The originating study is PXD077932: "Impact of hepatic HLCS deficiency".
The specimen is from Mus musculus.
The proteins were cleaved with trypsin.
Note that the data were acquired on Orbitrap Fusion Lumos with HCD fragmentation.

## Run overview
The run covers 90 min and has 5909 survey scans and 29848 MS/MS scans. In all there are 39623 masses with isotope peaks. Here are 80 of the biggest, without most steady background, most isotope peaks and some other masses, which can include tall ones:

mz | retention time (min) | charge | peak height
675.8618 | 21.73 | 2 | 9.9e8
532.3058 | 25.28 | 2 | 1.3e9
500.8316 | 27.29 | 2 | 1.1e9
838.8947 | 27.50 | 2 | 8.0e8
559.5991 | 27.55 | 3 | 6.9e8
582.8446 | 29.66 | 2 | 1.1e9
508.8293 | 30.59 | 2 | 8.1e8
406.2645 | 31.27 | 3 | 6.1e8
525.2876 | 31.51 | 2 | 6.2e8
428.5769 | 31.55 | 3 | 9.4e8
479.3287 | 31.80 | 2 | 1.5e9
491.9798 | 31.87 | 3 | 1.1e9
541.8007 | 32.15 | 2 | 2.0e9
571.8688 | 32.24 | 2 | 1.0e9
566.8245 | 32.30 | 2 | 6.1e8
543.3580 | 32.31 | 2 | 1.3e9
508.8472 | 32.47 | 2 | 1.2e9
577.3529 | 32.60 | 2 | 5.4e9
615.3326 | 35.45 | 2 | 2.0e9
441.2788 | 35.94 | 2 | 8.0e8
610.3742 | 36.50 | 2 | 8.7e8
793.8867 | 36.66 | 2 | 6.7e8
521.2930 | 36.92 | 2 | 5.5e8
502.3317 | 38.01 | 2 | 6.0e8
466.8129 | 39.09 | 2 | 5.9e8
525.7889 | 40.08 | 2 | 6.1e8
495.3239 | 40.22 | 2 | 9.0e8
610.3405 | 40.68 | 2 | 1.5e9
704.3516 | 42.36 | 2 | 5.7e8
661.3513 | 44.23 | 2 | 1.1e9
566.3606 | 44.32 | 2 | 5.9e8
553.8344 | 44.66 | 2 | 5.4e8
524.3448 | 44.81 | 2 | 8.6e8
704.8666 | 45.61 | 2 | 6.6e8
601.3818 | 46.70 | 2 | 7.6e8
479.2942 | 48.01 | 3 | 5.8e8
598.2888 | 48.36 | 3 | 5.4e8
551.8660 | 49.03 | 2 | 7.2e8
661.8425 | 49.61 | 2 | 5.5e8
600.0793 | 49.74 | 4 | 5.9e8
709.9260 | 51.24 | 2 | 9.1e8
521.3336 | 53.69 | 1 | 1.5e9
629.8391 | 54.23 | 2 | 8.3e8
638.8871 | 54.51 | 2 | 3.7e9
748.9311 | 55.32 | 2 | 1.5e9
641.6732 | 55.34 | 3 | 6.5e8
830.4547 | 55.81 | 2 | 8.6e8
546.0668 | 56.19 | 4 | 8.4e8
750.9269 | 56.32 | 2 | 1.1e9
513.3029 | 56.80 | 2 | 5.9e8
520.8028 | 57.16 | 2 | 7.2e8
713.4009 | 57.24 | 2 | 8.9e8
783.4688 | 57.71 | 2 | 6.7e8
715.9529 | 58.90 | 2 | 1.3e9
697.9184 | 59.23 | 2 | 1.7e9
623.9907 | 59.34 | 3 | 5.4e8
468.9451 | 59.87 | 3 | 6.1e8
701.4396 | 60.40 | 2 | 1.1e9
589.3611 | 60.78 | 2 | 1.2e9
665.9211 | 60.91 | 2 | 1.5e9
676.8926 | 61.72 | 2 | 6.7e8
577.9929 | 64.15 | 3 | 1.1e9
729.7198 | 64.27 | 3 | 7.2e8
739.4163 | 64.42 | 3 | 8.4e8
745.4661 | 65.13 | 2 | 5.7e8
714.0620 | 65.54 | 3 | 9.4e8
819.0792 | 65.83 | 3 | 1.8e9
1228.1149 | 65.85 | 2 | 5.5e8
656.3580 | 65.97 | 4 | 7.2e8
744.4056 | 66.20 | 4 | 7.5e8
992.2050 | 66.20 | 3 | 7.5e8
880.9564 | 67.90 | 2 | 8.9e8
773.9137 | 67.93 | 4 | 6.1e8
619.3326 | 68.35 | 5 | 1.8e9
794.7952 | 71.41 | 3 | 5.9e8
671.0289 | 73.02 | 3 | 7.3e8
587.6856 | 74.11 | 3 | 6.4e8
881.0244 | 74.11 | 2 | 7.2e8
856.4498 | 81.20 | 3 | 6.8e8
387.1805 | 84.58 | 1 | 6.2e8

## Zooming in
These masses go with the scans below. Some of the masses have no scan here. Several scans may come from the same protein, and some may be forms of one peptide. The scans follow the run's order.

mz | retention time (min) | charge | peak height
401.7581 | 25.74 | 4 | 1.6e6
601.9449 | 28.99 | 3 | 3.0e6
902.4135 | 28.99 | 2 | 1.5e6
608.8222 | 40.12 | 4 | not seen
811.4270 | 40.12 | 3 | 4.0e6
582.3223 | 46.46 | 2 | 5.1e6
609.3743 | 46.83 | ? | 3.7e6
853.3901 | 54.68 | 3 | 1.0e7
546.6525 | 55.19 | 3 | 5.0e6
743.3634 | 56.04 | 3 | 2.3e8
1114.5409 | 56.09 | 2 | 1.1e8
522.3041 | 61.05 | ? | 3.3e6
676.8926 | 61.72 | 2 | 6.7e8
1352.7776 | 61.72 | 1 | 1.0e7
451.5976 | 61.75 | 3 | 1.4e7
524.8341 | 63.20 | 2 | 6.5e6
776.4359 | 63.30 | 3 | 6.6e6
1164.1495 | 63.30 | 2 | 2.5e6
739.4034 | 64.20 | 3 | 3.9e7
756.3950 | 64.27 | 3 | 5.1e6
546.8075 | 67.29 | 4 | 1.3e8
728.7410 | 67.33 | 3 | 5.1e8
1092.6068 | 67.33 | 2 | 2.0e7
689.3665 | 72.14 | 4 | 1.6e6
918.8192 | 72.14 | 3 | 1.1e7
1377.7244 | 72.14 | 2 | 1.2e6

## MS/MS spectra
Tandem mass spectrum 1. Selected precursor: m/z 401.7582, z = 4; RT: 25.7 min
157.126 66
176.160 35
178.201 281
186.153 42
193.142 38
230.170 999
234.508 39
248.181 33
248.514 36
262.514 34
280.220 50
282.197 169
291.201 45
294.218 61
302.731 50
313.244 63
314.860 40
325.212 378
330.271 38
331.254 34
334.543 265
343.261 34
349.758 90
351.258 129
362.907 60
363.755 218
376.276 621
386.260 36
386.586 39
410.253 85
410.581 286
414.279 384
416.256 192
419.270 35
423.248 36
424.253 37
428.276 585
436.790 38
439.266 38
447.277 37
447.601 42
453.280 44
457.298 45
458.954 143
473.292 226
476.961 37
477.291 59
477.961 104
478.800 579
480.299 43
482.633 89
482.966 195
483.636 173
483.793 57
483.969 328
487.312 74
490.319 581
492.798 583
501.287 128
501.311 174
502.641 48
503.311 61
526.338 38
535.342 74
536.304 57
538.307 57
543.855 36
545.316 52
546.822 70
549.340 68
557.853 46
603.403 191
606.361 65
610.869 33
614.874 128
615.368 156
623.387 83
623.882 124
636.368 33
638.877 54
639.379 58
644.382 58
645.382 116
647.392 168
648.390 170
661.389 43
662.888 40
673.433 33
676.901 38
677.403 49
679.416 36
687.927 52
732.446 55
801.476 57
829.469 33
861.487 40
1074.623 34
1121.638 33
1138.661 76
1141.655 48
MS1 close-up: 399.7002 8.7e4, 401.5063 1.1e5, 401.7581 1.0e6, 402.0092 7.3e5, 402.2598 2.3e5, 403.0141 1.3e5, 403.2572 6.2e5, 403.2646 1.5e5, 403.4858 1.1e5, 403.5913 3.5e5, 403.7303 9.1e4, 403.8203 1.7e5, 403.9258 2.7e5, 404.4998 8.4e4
Proposed peptides:
* [TMT6plex]-K[TMT6plex]REELNK[TMT6plex], 99%
Assignments: 230.170: whole tag, 248.514: b2^3, 294.218: b1^2, 334.543: b4^3, 363.755: b2-17^2, 376.276: y1, 410.253: b6^3, 428.276: b3-17^2, 436.790: b3^2, 473.292: y2-17, 490.319: y2, 492.798: b4-17^2, 501.311: b4^2, 535.342: prec^3, 549.340: b5-17^2, 557.853: b5^2, 603.403: y3, 606.361: b6-17^2, 614.874: b6^2, 732.446: y4, 861.487: y5

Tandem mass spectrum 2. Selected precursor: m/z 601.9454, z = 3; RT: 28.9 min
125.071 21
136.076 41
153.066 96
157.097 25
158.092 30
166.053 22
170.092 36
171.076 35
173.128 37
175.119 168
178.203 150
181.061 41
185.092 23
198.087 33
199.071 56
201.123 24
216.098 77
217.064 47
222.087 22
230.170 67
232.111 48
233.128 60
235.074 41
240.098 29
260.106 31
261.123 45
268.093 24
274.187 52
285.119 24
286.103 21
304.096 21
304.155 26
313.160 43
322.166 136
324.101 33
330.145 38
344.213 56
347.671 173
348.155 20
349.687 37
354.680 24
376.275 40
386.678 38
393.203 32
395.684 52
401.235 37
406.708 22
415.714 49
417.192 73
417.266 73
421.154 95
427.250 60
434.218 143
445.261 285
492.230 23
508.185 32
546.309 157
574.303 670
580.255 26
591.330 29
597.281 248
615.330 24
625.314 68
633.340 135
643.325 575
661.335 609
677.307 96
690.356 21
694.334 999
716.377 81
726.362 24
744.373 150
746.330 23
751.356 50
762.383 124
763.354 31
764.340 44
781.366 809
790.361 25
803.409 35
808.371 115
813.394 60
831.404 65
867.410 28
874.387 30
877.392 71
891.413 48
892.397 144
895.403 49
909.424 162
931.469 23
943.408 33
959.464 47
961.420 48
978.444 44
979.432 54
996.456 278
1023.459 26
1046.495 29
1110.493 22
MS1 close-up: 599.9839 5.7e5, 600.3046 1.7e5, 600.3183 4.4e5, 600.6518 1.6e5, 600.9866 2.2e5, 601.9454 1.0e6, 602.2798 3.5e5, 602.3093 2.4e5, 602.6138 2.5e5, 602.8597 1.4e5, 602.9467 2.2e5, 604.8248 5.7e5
Proposed peptides:
* [TMT6plex]-GGTESM[Oxidation]SQSPYC[Carbamidomethyl]VR, 99%
Assignments: 136.076: immonium Y, 157.097: int. SP-28, 158.092: y1-17, 175.119: y1, 185.092: int. SP, 198.087: int. SQ-18, 216.098: int. SQ, 217.064: int. SM[Oxidation]-18, 230.170: whole tag, 232.111: int. C[Carbamidomethyl]V-28, 233.128: int. PY-28, 235.074: int. SM[Oxidation], 260.106: int. C[Carbamidomethyl]V, 261.123: int. PY, 274.187: y2, 324.101: int. YC[Carbamidomethyl], 330.145: int. SPY-18, 344.213: b2, 347.671: y5^2, 348.155: int. SPY, 417.192: y3-17, 417.266: a3, 421.154: int. PYC[Carbamidomethyl], 427.250: b3-18, 434.218: y3, 445.261: b3, 508.185: int. SPYC[Carbamidomethyl], 546.309: a4, 574.303: b4, 580.255: y4-17, 597.281: y4, 633.340: a5, 643.325: b5-18, 661.335: b5, 677.307: y5-17, 694.334: y5, 744.373: b6-64, 763.354: y6-18, 764.340: y6-17, 781.366: y6, 790.361: b6-18, 808.371: b6, 831.404: b7-64, 867.410: a7, 877.392: b7-18, 891.413: y7-18, 892.397: y7-17, 895.403: b7, 909.424: y7, 959.464: b8-64, 978.444: y8-18, 979.432: y8-17, 996.456: y8, 1023.459: b8, 1046.495: b9-64, 1110.493: b9

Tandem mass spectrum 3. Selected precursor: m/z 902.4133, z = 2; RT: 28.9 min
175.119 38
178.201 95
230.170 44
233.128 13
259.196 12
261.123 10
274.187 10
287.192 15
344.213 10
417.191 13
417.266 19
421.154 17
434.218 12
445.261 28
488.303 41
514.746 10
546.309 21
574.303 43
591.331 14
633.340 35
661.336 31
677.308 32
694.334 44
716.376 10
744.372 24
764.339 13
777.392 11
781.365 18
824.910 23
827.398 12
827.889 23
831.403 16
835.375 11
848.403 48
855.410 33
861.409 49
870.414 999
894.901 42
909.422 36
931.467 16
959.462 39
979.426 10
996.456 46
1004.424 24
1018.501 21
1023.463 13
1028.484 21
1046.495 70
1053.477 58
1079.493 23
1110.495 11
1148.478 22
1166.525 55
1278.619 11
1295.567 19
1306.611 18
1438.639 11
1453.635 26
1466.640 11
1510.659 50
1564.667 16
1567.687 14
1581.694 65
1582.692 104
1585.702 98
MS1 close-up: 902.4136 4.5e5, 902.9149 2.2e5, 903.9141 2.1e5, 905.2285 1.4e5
Same neutral mass as scan 2, in a different charge state and at about the same time. Recurring here: scan 2's b9, y1, y2, y3, y5, y6, y7 and y8.
Proposed peptides:
* [TMT6plex]-GGTESM[Oxidation]SQSPYC[Carbamidomethyl]VR, 99%
Assignments: 175.119: y1, 230.170: whole tag, 259.196: a1, 274.187: y2, 287.192: b1, 344.213: b2, 417.191: y3-17, 417.266: a3, 434.218: y3, 445.261: b3, 546.309: a4, 574.303: b4, 633.340: a5, 661.336: b5, 677.308: y5-17, 694.334: y5, 744.372: b6-64, 764.339: y6-17, 781.365: y6, 831.403: b7-64, 870.414: prec-64^2, 909.422: y7, 959.462: b8-64, 979.426: y8-17, 996.456: y8, 1023.463: b8, 1046.495: b9-64, 1079.493: y9-64, 1110.495: b9, 1166.525: y10-64, 1295.567: y11-64, 1306.611: b11-64, 1453.635: y13-64, 1466.640: b12-64

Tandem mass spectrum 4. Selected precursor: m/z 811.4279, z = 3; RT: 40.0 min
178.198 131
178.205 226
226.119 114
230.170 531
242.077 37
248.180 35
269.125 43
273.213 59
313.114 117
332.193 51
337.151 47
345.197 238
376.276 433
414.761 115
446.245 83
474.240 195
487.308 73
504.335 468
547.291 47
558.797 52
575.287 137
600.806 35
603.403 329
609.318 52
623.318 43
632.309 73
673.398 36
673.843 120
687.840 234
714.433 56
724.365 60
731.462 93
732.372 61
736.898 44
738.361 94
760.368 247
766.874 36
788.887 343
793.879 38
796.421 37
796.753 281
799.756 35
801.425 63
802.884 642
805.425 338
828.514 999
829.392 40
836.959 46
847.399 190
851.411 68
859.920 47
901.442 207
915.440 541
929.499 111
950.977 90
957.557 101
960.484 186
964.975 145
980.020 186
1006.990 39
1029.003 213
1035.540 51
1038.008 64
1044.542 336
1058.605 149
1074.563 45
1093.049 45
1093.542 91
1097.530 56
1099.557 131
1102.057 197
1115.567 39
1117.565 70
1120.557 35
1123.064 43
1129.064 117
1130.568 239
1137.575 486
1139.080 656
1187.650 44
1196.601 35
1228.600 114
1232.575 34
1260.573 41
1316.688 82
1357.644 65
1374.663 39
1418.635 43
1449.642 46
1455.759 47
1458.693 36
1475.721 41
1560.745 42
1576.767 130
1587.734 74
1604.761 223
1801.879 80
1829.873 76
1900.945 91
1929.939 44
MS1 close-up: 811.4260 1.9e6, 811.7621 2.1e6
Proposed peptides:
* [TMT6plex]-DETGQSLREETEPQVQK[TMT6plex], 99%
Assignments: 226.119: int. PQ, 230.170: whole tag, 345.197: b1, 376.276: y1, 414.761: y5^2, 446.245: a2, 474.240: b2, 487.308: y2-17, 504.335: y2, 547.291: a3, 558.797: b8^2, 575.287: b3, 603.403: y3, 623.318: b9^2, 632.309: b4, 687.840: b10^2, 714.433: y4-17, 731.462: y4, 732.372: a5, 736.898: y10^2, 738.361: b11^2, 760.368: b5, 793.879: b12-18^2, 802.884: b12^2, 805.425: prec-18^3, 828.514: y5, 829.392: b6-18, 836.959: y12^2, 847.399: b6, 851.411: b13^2, 915.440: b14^2, 929.499: y14^2, 957.557: y6, 960.484: b7, 964.975: b15^2, 980.020: y15^2, 1029.003: b16^2, 1035.540: y16-18^2, 1044.542: y16^2, 1058.605: y7, 1099.557: b8-17, 1187.650: y8, 1228.600: b9-17, 1316.688: y9, 1357.644: b10-17, 1374.663: b10, 1455.759: y10-17, 1458.693: b11-17, 1475.721: b11, 1576.767: a12, 1587.734: b12-17, 1604.761: b12, 1801.879: a14, 1829.873: b14

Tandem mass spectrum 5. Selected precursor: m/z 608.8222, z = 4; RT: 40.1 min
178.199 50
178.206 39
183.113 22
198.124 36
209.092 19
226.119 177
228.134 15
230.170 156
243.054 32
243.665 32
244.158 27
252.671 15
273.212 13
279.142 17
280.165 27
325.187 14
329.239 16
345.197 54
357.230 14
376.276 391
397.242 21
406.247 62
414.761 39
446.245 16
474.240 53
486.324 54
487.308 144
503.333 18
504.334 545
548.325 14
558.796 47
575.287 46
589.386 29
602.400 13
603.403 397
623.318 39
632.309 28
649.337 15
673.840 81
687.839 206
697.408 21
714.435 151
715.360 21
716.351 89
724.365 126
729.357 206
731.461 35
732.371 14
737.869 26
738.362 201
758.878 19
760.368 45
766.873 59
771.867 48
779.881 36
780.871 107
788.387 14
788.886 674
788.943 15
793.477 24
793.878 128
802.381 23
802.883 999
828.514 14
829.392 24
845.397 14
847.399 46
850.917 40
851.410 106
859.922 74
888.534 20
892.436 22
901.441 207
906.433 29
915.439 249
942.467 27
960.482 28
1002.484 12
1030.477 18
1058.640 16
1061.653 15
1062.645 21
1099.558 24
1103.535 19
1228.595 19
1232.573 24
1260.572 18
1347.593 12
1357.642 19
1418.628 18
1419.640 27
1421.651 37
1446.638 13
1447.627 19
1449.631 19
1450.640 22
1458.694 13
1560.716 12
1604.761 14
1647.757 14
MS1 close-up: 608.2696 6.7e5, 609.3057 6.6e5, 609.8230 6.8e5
Same neutral mass as scan 4, in a different charge state and at about the same time. Recurring here: scan 4's b13^2, b14^2, y1, y2, y3, y4, y5 and y5^2.
Proposed peptides:
* [TMT6plex]-DETGQSLREETEPQVQK[TMT6plex], 99%
Assignments: 198.124: int. PQ-28, 226.119: int. PQ, 228.134: int. QV, 230.170: whole tag, 244.158: y2-17^2, 252.671: y2^2, 325.187: int. PQV, 345.197: b1, 376.276: y1, 406.247: y5-17^2, 414.761: y5^2, 446.245: a2, 474.240: b2, 486.324: y2-18, 487.308: y2-17, 504.334: y2, 558.796: b8^2, 575.287: b3, 603.403: y3, 623.318: b9^2, 632.309: b4, 687.839: b10^2, 714.435: y4-17, 729.357: b11-18^2, 731.461: y4, 732.371: a5, 738.362: b11^2, 760.368: b5, 793.878: b12-18^2, 802.883: b12^2, 828.514: y5, 829.392: b6-18, 847.399: b6, 851.410: b13^2, 906.433: b14-18^2, 915.439: b14^2, 942.467: b7-18, 960.482: b7, 1099.558: b8-17, 1228.595: b9-17, 1357.642: b10-17, 1458.694: b11-17, 1604.761: b12

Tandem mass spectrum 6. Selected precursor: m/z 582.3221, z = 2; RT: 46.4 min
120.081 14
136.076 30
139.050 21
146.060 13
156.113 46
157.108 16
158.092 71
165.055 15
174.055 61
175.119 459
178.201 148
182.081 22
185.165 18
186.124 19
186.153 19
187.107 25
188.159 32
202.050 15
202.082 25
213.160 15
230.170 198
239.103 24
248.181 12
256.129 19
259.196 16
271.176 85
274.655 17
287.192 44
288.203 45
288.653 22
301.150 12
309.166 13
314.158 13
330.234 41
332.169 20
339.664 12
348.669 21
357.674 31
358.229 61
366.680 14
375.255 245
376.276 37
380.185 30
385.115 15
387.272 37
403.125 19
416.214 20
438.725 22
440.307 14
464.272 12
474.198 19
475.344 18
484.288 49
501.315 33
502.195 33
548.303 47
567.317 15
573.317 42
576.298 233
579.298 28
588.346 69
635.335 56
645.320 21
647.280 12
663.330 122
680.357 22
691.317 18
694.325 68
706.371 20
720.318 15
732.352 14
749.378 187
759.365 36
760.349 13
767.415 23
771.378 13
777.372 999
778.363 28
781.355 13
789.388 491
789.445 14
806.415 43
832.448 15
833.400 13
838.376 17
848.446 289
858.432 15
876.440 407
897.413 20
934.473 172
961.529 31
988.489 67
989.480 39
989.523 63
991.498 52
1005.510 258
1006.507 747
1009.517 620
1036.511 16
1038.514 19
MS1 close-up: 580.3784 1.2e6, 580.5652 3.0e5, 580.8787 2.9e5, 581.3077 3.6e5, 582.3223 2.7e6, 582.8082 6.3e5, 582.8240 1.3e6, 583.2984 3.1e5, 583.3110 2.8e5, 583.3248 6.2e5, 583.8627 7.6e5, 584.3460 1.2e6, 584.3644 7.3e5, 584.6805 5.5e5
Proposed peptides:
* [TMT6plex]-GAW[Dioxidation]SNVLR, 90%
Assignments: 157.108: y1-18, 158.092: y1-17, 175.119: y1, 185.165: int. VL-28, 202.082: int. SN, 213.160: int. VL, 230.170: whole tag, 259.196: a1, 271.176: y2-17, 287.192: b1, 288.203: y2, 301.150: int. SNV, 330.234: a2, 358.229: b2, 387.272: y3, 484.288: y4-17, 501.315: y4, 548.303: a3, 573.317: prec-18^2, 576.298: b3, 588.346: y5, 635.335: a4, 645.320: b4-18, 663.330: b4, 749.378: a5, 759.365: b5-18, 760.349: b5-17, 777.372: b5, 789.388: y6-17, 806.415: y6, 848.446: a6, 858.432: b6-18, 876.440: b6, 961.529: a7, 989.523: b7

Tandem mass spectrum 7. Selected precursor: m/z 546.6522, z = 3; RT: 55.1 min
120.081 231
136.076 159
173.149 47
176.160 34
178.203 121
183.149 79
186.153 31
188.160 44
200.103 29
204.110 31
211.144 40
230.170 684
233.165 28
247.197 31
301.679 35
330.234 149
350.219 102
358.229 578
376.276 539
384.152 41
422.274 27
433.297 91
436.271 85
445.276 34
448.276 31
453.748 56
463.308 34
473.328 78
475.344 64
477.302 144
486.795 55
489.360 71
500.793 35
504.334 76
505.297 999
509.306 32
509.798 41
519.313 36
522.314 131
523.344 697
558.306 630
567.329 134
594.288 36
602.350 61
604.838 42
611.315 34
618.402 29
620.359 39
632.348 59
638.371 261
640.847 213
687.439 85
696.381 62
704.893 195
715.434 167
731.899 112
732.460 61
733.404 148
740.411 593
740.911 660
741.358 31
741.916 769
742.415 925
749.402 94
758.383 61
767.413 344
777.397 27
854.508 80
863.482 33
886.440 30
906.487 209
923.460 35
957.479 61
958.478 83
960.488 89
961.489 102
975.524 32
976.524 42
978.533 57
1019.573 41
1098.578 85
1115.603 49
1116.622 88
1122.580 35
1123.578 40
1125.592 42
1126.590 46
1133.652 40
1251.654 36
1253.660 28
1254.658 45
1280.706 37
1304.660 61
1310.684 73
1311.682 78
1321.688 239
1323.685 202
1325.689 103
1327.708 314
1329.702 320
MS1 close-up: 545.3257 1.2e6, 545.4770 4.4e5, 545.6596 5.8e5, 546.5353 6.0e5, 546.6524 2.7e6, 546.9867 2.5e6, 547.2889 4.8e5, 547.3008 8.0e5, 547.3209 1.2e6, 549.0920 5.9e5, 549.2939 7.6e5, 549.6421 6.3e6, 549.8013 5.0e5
Proposed peptides:
* [TMT6plex]-QFPIREDFK[TMT6plex], 99%
Assignments: 120.081: immonium F, 183.149: int. PI-28, 211.144: int. PI, 230.170: whole tag, 330.234: a1, 358.229: b1, 376.276: y1, 436.271: b5^2, 453.748: y5-17^2, 477.302: a2, 500.793: b6^2, 505.297: b2, 509.798: y6-18^2, 523.344: y2, 558.306: b7^2, 567.329: y7^2, 602.350: b3, 611.315: int. PIRED, 620.359: y3-18, 632.348: y8-17^2, 638.371: y3, 687.439: a4, 715.434: b4, 749.402: y4-18, 758.383: int. PIREDF, 767.413: y4, 854.508: b5-17, 906.487: y5-17, 1019.573: y6-17, 1098.578: b7-17, 1115.603: b7, 1116.622: y7-17, 1133.652: y7

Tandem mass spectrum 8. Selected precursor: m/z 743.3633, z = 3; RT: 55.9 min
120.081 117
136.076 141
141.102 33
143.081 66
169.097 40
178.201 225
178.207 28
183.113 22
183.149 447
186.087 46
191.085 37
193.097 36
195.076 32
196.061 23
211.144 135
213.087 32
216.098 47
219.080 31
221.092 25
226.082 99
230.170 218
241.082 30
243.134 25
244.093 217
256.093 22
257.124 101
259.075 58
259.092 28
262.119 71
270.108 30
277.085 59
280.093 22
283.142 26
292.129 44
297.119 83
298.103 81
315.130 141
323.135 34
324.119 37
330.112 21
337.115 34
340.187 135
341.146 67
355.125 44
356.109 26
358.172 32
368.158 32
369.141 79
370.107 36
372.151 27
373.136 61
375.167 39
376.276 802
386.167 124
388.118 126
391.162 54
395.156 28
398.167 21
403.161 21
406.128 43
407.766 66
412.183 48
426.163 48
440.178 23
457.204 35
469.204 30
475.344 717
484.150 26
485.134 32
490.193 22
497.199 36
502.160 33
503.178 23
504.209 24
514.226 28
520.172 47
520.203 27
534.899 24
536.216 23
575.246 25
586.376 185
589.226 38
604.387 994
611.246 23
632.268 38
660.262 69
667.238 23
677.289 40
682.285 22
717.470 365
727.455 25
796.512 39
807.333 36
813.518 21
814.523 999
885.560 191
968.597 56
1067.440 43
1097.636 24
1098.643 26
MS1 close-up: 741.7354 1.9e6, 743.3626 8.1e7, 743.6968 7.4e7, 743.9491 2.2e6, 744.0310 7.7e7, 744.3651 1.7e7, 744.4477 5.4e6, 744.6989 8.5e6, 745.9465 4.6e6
Proposed peptides:
* AANEAGYFNEEM[Oxidation]APIEVK[TMT6plex], 99%
Assignments: 120.081: immonium F, 136.076: immonium Y, 141.102: int. AP-28, 143.081: b2, 169.097: int. AP, 183.149: int. PI-28, 186.087: int. AN, 191.085: int. M[Oxidation]A-28, 193.097: int. GY-28, 211.144: int. PI, 216.098: int. NE-28, 219.080: int. M[Oxidation]A, 221.092: int. GY, 226.082: int. NE-18, 230.170: whole tag, 241.082: int. EE-18, 243.134: int. IE, 244.093: int. NE, 257.124: b3, 259.075: int. EM[Oxidation]-18, 259.092: int. EE, 262.119: int. FN, 277.085: int. EM[Oxidation], 292.129: int. AGY, 297.119: int. ANE-18, 315.130: int. ANE, 340.187: int. PIE, 355.125: int. NEE-18, 358.172: a4, 368.158: b4-18, 369.141: b4-17, 372.151: int. NEAG, 373.136: int. NEE, 376.276: y1, 386.167: b4, 388.118: int. EEM[Oxidation]-18, 391.162: int. FNE, 406.128: int. EEM[Oxidation], 407.766: y5^2, 440.178: b5-17, 457.204: b5, 475.344: y2, 497.199: b6-17, 514.226: b6, 520.172: int. NEEM[Oxidation], 520.203: int. FNEE, 586.376: y3-18, 604.387: y3, 660.262: b7-17, 677.289: b7, 717.470: y4, 796.512: y5-18, 807.333: b8-17, 814.523: y5, 885.560: y6, 968.597: y7-64, 1067.440: b10, 1097.636: y8-64, 1098.643: y8-64 isotope

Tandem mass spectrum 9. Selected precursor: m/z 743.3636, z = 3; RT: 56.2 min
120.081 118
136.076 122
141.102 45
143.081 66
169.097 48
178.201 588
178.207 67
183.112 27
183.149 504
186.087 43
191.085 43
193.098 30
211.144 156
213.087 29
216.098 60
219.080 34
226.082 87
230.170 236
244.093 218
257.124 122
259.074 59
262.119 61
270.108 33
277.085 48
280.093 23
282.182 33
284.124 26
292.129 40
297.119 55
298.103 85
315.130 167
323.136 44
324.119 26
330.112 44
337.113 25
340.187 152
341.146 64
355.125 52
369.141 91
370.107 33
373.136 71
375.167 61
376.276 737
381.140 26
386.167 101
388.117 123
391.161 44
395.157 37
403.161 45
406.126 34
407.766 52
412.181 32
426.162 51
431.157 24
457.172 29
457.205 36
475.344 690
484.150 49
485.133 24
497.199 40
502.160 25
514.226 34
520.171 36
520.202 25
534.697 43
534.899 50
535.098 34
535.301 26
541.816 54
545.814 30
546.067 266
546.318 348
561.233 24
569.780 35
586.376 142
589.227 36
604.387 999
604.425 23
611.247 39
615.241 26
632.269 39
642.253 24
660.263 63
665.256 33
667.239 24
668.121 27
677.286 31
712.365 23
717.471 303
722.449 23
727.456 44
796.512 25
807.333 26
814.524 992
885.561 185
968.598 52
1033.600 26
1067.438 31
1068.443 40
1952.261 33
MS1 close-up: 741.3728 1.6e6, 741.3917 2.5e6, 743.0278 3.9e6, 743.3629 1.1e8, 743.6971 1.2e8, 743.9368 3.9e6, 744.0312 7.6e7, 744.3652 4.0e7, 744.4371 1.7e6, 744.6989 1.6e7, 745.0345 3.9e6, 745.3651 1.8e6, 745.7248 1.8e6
The same precursor as scan 8 and at about the same time. The peaks in common include that scan's b10, y1, y2, y3, y4, y5, y5^2 and y6.
Proposed peptides:
* AANEAGYFNEEM[Oxidation]APIEVK[TMT6plex], 99%
Assignments: 120.081: immonium F, 136.076: immonium Y, 141.102: int. AP-28, 143.081: b2, 169.097: int. AP, 183.149: int. PI-28, 186.087: int. AN, 191.085: int. M[Oxidation]A-28, 211.144: int. PI, 216.098: int. NE-28, 219.080: int. M[Oxidation]A, 226.082: int. NE-18, 230.170: whole tag, 244.093: int. NE, 257.124: b3, 259.074: int. EM[Oxidation]-18, 262.119: int. FN, 277.085: int. EM[Oxidation], 282.182: int. API, 292.129: int. AGY, 297.119: int. ANE-18, 315.130: int. ANE, 340.187: int. PIE, 355.125: int. NEE-18, 369.141: b4-17, 373.136: int. NEE, 376.276: y1, 386.167: b4, 388.117: int. EEM[Oxidation]-18, 391.161: int. FNE, 406.126: int. EEM[Oxidation], 407.766: y5^2, 457.205: b5, 475.344: y2, 497.199: b6-17, 514.226: b6, 520.171: int. NEEM[Oxidation], 520.202: int. FNEE, 586.376: y3-18, 604.387: y3, 660.263: b7-17, 677.286: b7, 717.471: y4, 796.512: y5-18, 807.333: b8-17, 814.524: y5, 885.561: y6, 968.598: y7-64, 1067.438: b10, 1068.443: b10 isotope

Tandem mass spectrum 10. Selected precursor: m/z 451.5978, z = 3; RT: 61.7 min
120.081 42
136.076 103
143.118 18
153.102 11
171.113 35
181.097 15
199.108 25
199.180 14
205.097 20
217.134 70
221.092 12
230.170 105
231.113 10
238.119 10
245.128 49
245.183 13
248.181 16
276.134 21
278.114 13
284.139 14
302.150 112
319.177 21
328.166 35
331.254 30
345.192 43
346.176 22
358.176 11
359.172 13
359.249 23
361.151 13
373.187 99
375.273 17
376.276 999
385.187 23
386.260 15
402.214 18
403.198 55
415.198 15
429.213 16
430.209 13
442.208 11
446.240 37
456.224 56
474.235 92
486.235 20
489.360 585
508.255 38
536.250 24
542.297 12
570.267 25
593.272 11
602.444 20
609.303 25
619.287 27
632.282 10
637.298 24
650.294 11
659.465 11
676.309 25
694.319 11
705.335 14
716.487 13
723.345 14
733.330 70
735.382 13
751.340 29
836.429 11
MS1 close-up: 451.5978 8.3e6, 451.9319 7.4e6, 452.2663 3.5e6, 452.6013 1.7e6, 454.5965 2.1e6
Proposed peptides:
* TPFGAYGGLLK[TMT6plex], 99%
Assignments: 120.081: immonium F, 136.076: immonium Y, 171.113: a2, 181.097: b2-18, 199.108: b2, 205.097: int. FG, 217.134: int. PF-28, 221.092: int. YG, 230.170: whole tag, 245.128: int. PF, 245.183: y2^2, 276.134: int. FGA, 278.114: int. YGG, 302.150: int. PFG, 328.166: b3-18, 346.176: b3, 359.249: y1-17, 373.187: int. PFGA, 376.276: y1, 385.187: b4-18, 403.198: b4, 446.240: a5, 456.224: b5-18, 474.235: b5, 489.360: y2, 536.250: int. PFGAY, 593.272: int. PFGAYG, 602.444: y3, 609.303: a6, 619.287: b6-18, 637.298: b6, 659.465: y4, 676.309: b7-18, 694.319: b7, 716.487: y5, 723.345: a8, 733.330: b8-18, 751.340: b8

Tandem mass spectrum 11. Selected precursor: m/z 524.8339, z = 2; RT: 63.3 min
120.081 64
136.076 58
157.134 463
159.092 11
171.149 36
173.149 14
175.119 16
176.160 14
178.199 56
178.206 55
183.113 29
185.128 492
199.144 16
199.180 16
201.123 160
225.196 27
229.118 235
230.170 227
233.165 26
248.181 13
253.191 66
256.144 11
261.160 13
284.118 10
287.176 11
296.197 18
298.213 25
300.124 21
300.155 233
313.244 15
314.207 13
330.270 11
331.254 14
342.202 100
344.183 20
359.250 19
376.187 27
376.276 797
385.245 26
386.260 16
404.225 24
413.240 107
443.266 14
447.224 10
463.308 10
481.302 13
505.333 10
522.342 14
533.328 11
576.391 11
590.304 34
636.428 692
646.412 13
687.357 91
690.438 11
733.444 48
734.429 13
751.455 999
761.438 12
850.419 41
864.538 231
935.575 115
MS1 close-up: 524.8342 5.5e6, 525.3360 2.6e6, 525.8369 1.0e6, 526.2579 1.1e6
Proposed peptides:
* IAIDLFK[TMT6plex], 95%
Assignments: 120.081: immonium F, 157.134: a2, 185.128: b2, 201.123: int. ID-28, 229.118: int. ID, 230.170: whole tag, 233.165: int. LF-28, 261.160: int. LF, 298.213: b3, 300.155: int. AID, 342.202: int. IDL, 359.250: y1-17, 376.187: int. DLF, 376.276: y1, 385.245: a4, 413.240: b4, 505.333: y2-18, 636.428: y3, 733.444: y4-18, 734.429: y4-17, 751.455: y4, 864.538: y5, 935.575: y6

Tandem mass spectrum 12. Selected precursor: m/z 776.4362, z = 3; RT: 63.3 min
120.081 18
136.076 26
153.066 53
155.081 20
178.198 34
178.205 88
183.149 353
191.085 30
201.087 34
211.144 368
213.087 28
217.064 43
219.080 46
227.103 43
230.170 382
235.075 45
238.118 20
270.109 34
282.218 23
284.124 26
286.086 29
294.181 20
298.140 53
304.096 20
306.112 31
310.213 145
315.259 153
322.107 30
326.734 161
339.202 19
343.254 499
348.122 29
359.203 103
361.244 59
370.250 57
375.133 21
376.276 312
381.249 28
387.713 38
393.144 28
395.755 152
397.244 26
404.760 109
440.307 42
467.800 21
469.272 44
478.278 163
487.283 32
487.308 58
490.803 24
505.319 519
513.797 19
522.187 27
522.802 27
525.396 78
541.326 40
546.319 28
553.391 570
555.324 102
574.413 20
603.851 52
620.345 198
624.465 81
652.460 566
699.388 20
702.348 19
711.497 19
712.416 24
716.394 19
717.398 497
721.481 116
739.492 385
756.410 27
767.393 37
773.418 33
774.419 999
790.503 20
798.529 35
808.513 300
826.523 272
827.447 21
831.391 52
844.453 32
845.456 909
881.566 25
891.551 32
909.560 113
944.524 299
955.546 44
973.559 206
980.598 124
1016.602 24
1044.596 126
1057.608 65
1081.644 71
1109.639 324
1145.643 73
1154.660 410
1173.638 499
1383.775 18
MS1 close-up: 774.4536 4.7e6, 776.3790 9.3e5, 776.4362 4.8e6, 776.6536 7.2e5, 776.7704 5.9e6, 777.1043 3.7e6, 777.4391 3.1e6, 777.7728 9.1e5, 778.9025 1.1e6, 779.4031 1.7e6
Proposed peptides:
* [TMT6plex]-IPIVSSM[Oxidation]AEPLVAGPDEK[TMT6plex], 99%
Assignments: 155.081: int. GP, 183.149: int. PI-28, 191.085: int. M[Oxidation]A-28, 201.087: int. AE, 211.144: int. PI, 213.087: int. PD, 217.064: int. SM[Oxidation]-18, 219.080: int. M[Oxidation]A, 227.103: int. EP, 230.170: whole tag, 235.075: int. SM[Oxidation], 270.109: int. GPD, 298.140: int. AEP, 304.096: int. SSM[Oxidation]-18, 306.112: int. SM[Oxidation]A, 310.213: int. PIV, 315.259: a1, 322.107: int. SSM[Oxidation], 343.254: b1, 348.122: int. M[Oxidation]AE, 359.203: y4^2, 376.276: y1, 381.249: int. PLVA, 387.713: y5^2, 393.144: int. SSM[Oxidation]A, 397.244: int. PIVS, 440.307: b2, 487.308: y2-18, 505.319: y2, 525.396: a3, 553.391: b3, 620.345: y3, 624.465: a4, 652.460: b4, 699.388: y4-18, 711.497: a5, 717.398: y4, 721.481: b5-18, 739.492: b5, 756.410: y5-18, 774.419: y5, 798.529: a6, 808.513: b6-18, 826.523: b6, 827.447: y6-18, 845.456: y6, 909.560: b7-64, 944.524: y7, 955.546: b7-18, 973.559: b7, 980.598: b8-64, 1016.602: a8, 1044.596: b8, 1057.608: y8, 1109.639: b9-64, 1145.643: a9, 1154.660: y9, 1173.638: b9, 1383.775: b11

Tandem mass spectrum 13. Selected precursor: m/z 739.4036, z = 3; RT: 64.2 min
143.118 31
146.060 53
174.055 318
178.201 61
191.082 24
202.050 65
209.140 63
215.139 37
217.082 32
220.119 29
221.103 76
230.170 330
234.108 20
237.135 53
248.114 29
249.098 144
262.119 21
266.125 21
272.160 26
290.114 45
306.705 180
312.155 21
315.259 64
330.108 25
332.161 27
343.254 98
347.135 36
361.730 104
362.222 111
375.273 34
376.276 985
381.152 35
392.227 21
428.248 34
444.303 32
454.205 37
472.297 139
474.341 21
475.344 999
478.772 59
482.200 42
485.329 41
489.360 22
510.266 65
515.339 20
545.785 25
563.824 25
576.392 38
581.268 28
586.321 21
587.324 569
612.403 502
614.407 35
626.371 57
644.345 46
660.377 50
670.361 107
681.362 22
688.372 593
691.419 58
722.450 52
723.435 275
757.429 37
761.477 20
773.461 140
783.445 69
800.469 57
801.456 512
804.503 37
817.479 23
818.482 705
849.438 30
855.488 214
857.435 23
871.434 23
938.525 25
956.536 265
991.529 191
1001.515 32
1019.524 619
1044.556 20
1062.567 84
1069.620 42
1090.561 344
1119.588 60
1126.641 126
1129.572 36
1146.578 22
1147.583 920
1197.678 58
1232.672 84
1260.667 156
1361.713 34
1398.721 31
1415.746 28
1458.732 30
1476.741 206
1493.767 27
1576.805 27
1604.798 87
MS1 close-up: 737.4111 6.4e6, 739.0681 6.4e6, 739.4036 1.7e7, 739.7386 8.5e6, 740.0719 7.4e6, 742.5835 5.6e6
Proposed peptides:
* [TMT6plex]-LEDTLW[Dioxidation]AGLTDQHVK[TMT6plex], 90%
Assignments: 209.140: int. HV-28, 215.139: int. TL, 217.082: int. DT, 230.170: whole tag, 237.135: int. HV, 262.119: int. W[Dioxidation]A-28, 266.125: int. QH, 272.160: int. GLT, 290.114: int. W[Dioxidation]A, 306.705: y3^2, 315.259: a1, 332.161: int. LW[Dioxidation], 343.254: b1, 347.135: int. W[Dioxidation]AG, 362.222: y4-17^2, 376.276: y1, 381.152: int. DQH, 428.248: y5^2, 444.303: a2, 472.297: b2, 475.344: y2, 478.772: y6^2, 482.200: int. TDQH, 563.824: y8^2, 587.324: b3, 612.403: y3, 660.377: a4, 670.361: b4-18, 688.372: b4, 722.450: y4-18, 723.435: y4-17, 773.461: a5, 783.445: b5-18, 801.456: b5, 855.488: y5, 871.434: b13^2, 938.525: y6-18, 956.536: y6, 991.529: a6, 1001.515: b6-18, 1019.524: b6, 1062.567: a7, 1069.620: y7, 1090.561: b7, 1119.588: a8, 1126.641: y8, 1129.572: b8-18, 1147.583: b8, 1197.678: y9, 1232.672: a9, 1260.667: b9, 1361.713: b10, 1398.721: y10-17, 1415.746: y10, 1458.732: b11-18, 1476.741: b11, 1576.805: a12, 1604.798: b12

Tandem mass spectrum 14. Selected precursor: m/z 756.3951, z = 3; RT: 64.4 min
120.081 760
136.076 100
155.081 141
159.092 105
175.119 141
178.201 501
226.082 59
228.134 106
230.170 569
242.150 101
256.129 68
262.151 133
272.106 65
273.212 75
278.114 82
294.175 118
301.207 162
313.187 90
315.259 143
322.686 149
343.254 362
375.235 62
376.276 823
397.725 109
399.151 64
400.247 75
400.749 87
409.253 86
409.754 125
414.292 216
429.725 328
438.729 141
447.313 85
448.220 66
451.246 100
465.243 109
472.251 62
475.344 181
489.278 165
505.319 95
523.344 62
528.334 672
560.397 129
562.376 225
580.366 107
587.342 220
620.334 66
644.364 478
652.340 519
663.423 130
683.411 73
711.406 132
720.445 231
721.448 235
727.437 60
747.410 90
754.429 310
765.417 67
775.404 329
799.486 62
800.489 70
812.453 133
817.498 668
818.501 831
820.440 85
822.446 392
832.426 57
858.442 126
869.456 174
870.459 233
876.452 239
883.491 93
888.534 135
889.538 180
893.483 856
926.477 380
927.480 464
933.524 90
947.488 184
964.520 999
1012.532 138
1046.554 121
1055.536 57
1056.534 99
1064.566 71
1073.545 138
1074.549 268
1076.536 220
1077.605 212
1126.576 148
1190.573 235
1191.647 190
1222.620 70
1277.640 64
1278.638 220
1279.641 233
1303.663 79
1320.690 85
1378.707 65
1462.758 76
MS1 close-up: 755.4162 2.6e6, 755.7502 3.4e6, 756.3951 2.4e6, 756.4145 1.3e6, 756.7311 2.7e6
Proposed peptides:
* [TMT6plex]-LPM[Oxidation]GMTAENLAAK[Acetyl]YNISR, 85%
Assignments: 136.076: immonium Y, 175.119: y1, 230.170: whole tag, 262.151: y2, 313.187: int. AAK[Acetyl], 315.259: a1, 343.254: b1, 375.235: y3, 438.729: y7-17^2, 448.220: int. K[Acetyl]YN, 472.251: y4-17, 489.278: y4, 523.344: b3-64, 580.366: b4-64, 587.342: b3, 644.364: b4, 652.340: y5, 711.406: b5-64, 747.410: a5, 775.404: b5, 812.453: b6-64, 822.446: y6, 858.442: b6-18, 876.452: b6, 883.491: b7-64, 893.483: y7, 947.488: b7, 964.520: y8, 1012.532: b8-64, 1076.536: b8, 1077.605: y9, 1126.576: b9-64, 1190.573: b9, 1191.647: y10, 1303.663: b10, 1320.690: y11

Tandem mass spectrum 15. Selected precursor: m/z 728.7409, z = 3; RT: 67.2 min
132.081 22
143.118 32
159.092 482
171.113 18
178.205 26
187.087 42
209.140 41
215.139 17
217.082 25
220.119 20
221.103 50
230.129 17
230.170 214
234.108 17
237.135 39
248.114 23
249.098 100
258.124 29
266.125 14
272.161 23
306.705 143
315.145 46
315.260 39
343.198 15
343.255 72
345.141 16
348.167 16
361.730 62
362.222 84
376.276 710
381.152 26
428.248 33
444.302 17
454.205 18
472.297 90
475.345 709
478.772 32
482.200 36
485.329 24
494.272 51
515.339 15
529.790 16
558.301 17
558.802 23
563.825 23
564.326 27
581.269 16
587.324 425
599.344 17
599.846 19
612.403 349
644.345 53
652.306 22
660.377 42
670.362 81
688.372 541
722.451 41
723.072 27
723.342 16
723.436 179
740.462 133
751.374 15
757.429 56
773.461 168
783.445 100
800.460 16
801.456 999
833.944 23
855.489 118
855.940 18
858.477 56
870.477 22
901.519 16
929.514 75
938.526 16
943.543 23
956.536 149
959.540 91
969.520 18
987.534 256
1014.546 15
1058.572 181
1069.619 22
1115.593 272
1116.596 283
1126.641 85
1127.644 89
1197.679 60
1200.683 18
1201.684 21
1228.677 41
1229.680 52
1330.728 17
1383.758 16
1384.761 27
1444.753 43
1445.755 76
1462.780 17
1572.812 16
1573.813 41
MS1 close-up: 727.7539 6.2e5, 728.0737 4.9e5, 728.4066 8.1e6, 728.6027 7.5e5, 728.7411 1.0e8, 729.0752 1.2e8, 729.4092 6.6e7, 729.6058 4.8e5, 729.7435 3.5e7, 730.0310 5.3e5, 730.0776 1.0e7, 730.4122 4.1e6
Relative to scan 13, the neutral mass is about 31.99 Da lighter. Recurring here: scan 13's y5, y5^2, y6, y6^2, y7, y8, y8^2 and y9. Moved by the same mass: scan 13's b6 to 987.534, b7 to 1058.572, b8 to 1115.593, b9 to 1228.677, b11 to 1444.753.
Proposed peptides:
* [TMT6plex]-LEDTLWAGLTDQHVK[TMT6plex], 99%
Assignments: 143.118: int. GL-28, 159.092: immonium W, 171.113: int. GL, 209.140: int. HV-28, 215.139: int. TL, 217.082: int. DT, 230.129: int. WA-28, 230.170: whole tag, 237.135: int. HV, 258.124: int. WA, 266.125: int. QH, 272.161: int. GLT, 306.705: y3^2, 315.145: int. WAG, 315.260: a1, 343.198: int. AGLT, 343.255: b1, 345.141: int. TDQ, 362.222: y4-17^2, 376.276: y1, 381.152: int. DQH, 428.248: y5^2, 444.302: a2, 472.297: b2, 475.345: y2, 478.772: y6^2, 482.200: int. TDQH, 563.825: y8^2, 564.326: y8^2 isotope, 587.324: b3, 599.344: y9^2, 599.846: y9^2 isotope, 612.403: y3, 660.377: a4, 670.362: b4-18, 688.372: b4, 722.451: y4-18, 723.072: prec-17^3, 723.436: y4-17, 740.462: y4, 773.461: a5, 783.445: b5-18, 801.456: b5, 855.489: y5, 938.526: y6-18, 956.536: y6, 959.540: a6, 969.520: b6-18, 987.534: b6, 1058.572: b7, 1069.619: y7, 1115.593: b8, 1116.596: b8 isotope, 1126.641: y8, 1127.644: y8 isotope, 1197.679: y9, 1200.683: a9, 1201.684: a9 isotope, 1228.677: b9, 1229.680: b9 isotope, 1383.758: y10, 1384.761: y10 isotope, 1444.753: b11, 1572.812: b12

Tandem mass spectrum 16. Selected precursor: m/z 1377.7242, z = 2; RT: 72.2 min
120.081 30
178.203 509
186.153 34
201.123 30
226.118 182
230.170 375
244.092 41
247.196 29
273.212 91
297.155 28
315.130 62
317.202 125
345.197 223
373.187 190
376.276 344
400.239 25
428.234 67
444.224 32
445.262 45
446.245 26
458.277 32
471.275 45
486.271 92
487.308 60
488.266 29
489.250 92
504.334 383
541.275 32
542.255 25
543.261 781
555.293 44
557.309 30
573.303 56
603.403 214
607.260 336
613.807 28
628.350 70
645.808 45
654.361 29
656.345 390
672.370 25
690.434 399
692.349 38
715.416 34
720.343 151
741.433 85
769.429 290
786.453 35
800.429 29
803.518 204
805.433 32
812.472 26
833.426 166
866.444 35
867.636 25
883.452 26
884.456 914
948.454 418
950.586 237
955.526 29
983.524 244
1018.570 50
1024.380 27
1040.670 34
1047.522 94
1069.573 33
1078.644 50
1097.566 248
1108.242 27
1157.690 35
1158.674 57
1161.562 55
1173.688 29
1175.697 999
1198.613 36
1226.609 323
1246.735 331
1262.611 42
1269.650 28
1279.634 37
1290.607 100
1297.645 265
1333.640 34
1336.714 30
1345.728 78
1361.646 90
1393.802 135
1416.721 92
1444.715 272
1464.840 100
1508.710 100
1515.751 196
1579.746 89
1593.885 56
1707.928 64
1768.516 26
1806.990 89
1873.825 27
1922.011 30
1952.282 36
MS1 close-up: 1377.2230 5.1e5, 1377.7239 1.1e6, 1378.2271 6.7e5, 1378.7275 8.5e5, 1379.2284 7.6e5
Proposed peptides:
* [TMT6plex]-DM[Oxidation]DLIDVNEAFAPQFLSVQK[TMT6plex], 99%
Assignments: 120.081: immonium F, 201.123: int. LS, 226.118: int. PQ, 230.170: whole tag, 244.092: int. NE, 297.155: int. APQ, 315.130: int. NEA, 317.202: a1, 345.197: b1, 373.187: int. PQF, 376.276: y1, 428.234: b2-64, 444.224: int. FAPQ, 486.271: int. PQFL, 487.308: y2-17, 504.334: y2, 543.261: b3-64, 573.303: int. PQFLS, 603.403: y3, 607.260: b3, 656.345: b4-64, 672.370: int. PQFLSV, 690.434: y4, 692.349: a4, 720.343: b4, 769.429: b5-64, 803.518: y5, 805.433: a5, 833.426: b5, 884.456: b6-64, 948.454: b6, 950.586: y6, 983.524: b7-64, 1047.522: b7, 1078.644: y7, 1097.566: b8-64, 1157.690: y8-18, 1158.674: y8-17, 1161.562: b8, 1175.697: y8, 1226.609: b9-64, 1246.735: y9, 1262.611: a9, 1290.607: b9, 1297.645: b10-64, 1345.728: prec-64^2, 1361.646: b10, 1393.802: y10, 1444.715: b11-64, 1464.840: y11, 1508.710: b11, 1515.751: b12-64, 1579.746: b12, 1593.885: y12, 1707.928: y13, 1806.990: y14, 1922.011: y15

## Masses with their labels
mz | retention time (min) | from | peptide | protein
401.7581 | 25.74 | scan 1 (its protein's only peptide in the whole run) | [TMT6plex]-K[TMT6plex]REELNK[TMT6plex] | Dhx29 (rests on one peptide)
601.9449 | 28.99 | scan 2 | [TMT6plex]-GGTESM[Oxidation]SQSPYC[Carbamidomethyl]VR | Acaa2
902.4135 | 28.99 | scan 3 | [TMT6plex]-GGTESM[Oxidation]SQSPYC[Carbamidomethyl]VR | Acaa2
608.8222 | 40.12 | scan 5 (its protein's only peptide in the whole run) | [TMT6plex]-DETGQSLREETEPQVQK[TMT6plex] | Thumpd3 (rests on one peptide)
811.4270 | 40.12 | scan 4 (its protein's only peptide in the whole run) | [TMT6plex]-DETGQSLREETEPQVQK[TMT6plex] | Thumpd3 (rests on one peptide)
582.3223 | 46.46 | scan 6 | [TMT6plex]-GAW[Dioxidation]SNVLR | Slc25a5 (or a close relative)
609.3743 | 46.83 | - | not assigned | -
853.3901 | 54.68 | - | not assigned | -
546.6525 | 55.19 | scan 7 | [TMT6plex]-QFPIREDFK[TMT6plex] | Serpind1
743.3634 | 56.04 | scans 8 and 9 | AANEAGYFNEEM[Oxidation]APIEVK[TMT6plex] | Acaa2
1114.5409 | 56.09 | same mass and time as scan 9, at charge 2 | AANEAGYFNEEM[Oxidation]APIEVK[TMT6plex] | Acaa2
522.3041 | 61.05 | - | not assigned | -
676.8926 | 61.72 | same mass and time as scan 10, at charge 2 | TPFGAYGGLLK[TMT6plex] | Acaa2
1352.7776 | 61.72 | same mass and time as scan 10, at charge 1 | TPFGAYGGLLK[TMT6plex] | Acaa2
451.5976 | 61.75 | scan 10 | TPFGAYGGLLK[TMT6plex] | Acaa2
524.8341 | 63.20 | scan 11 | IAIDLFK[TMT6plex] | Serpind1
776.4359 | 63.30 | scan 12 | [TMT6plex]-IPIVSSM[Oxidation]AEPLVAGPDEK[TMT6plex] | Pdzk1
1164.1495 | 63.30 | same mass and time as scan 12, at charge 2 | [TMT6plex]-IPIVSSM[Oxidation]AEPLVAGPDEK[TMT6plex] | Pdzk1
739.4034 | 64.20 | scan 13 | [TMT6plex]-LEDTLW[Dioxidation]AGLTDQHVK[TMT6plex] | Acaa2
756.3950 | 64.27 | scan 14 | [TMT6plex]-LPM[Oxidation]GMTAENLAAK[Acetyl]YNISR | Acaa2
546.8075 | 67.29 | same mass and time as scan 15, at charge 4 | [TMT6plex]-LEDTLWAGLTDQHVK[TMT6plex] | Acaa2
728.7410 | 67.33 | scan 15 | [TMT6plex]-LEDTLWAGLTDQHVK[TMT6plex] | Acaa2
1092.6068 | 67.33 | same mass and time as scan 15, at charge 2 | [TMT6plex]-LEDTLWAGLTDQHVK[TMT6plex] | Acaa2
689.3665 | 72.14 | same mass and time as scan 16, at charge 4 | [TMT6plex]-DM[Oxidation]DLIDVNEAFAPQFLSVQK[TMT6plex] | Acaa2
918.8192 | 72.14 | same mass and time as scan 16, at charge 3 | [TMT6plex]-DM[Oxidation]DLIDVNEAFAPQFLSVQK[TMT6plex] | Acaa2
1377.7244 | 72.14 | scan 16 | [TMT6plex]-DM[Oxidation]DLIDVNEAFAPQFLSVQK[TMT6plex] | Acaa2

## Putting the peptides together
- Scans 2, 3, 8, 9, 10, 13, 14, 15 and 16: 6 peptides of 3-ketoacyl-CoA thiolase, mitochondrial (Acaa2, Q8BWT1). These scans cover residues 15-25, 117-130, 144-176, 192-209 and 313-332 of its 397 residues.
- Scans 7 and 11: 2 peptides of Heparin cofactor 2 (Serpind1, P49182). These scans cover residues 208-216 and 411-417 of its 478 residues.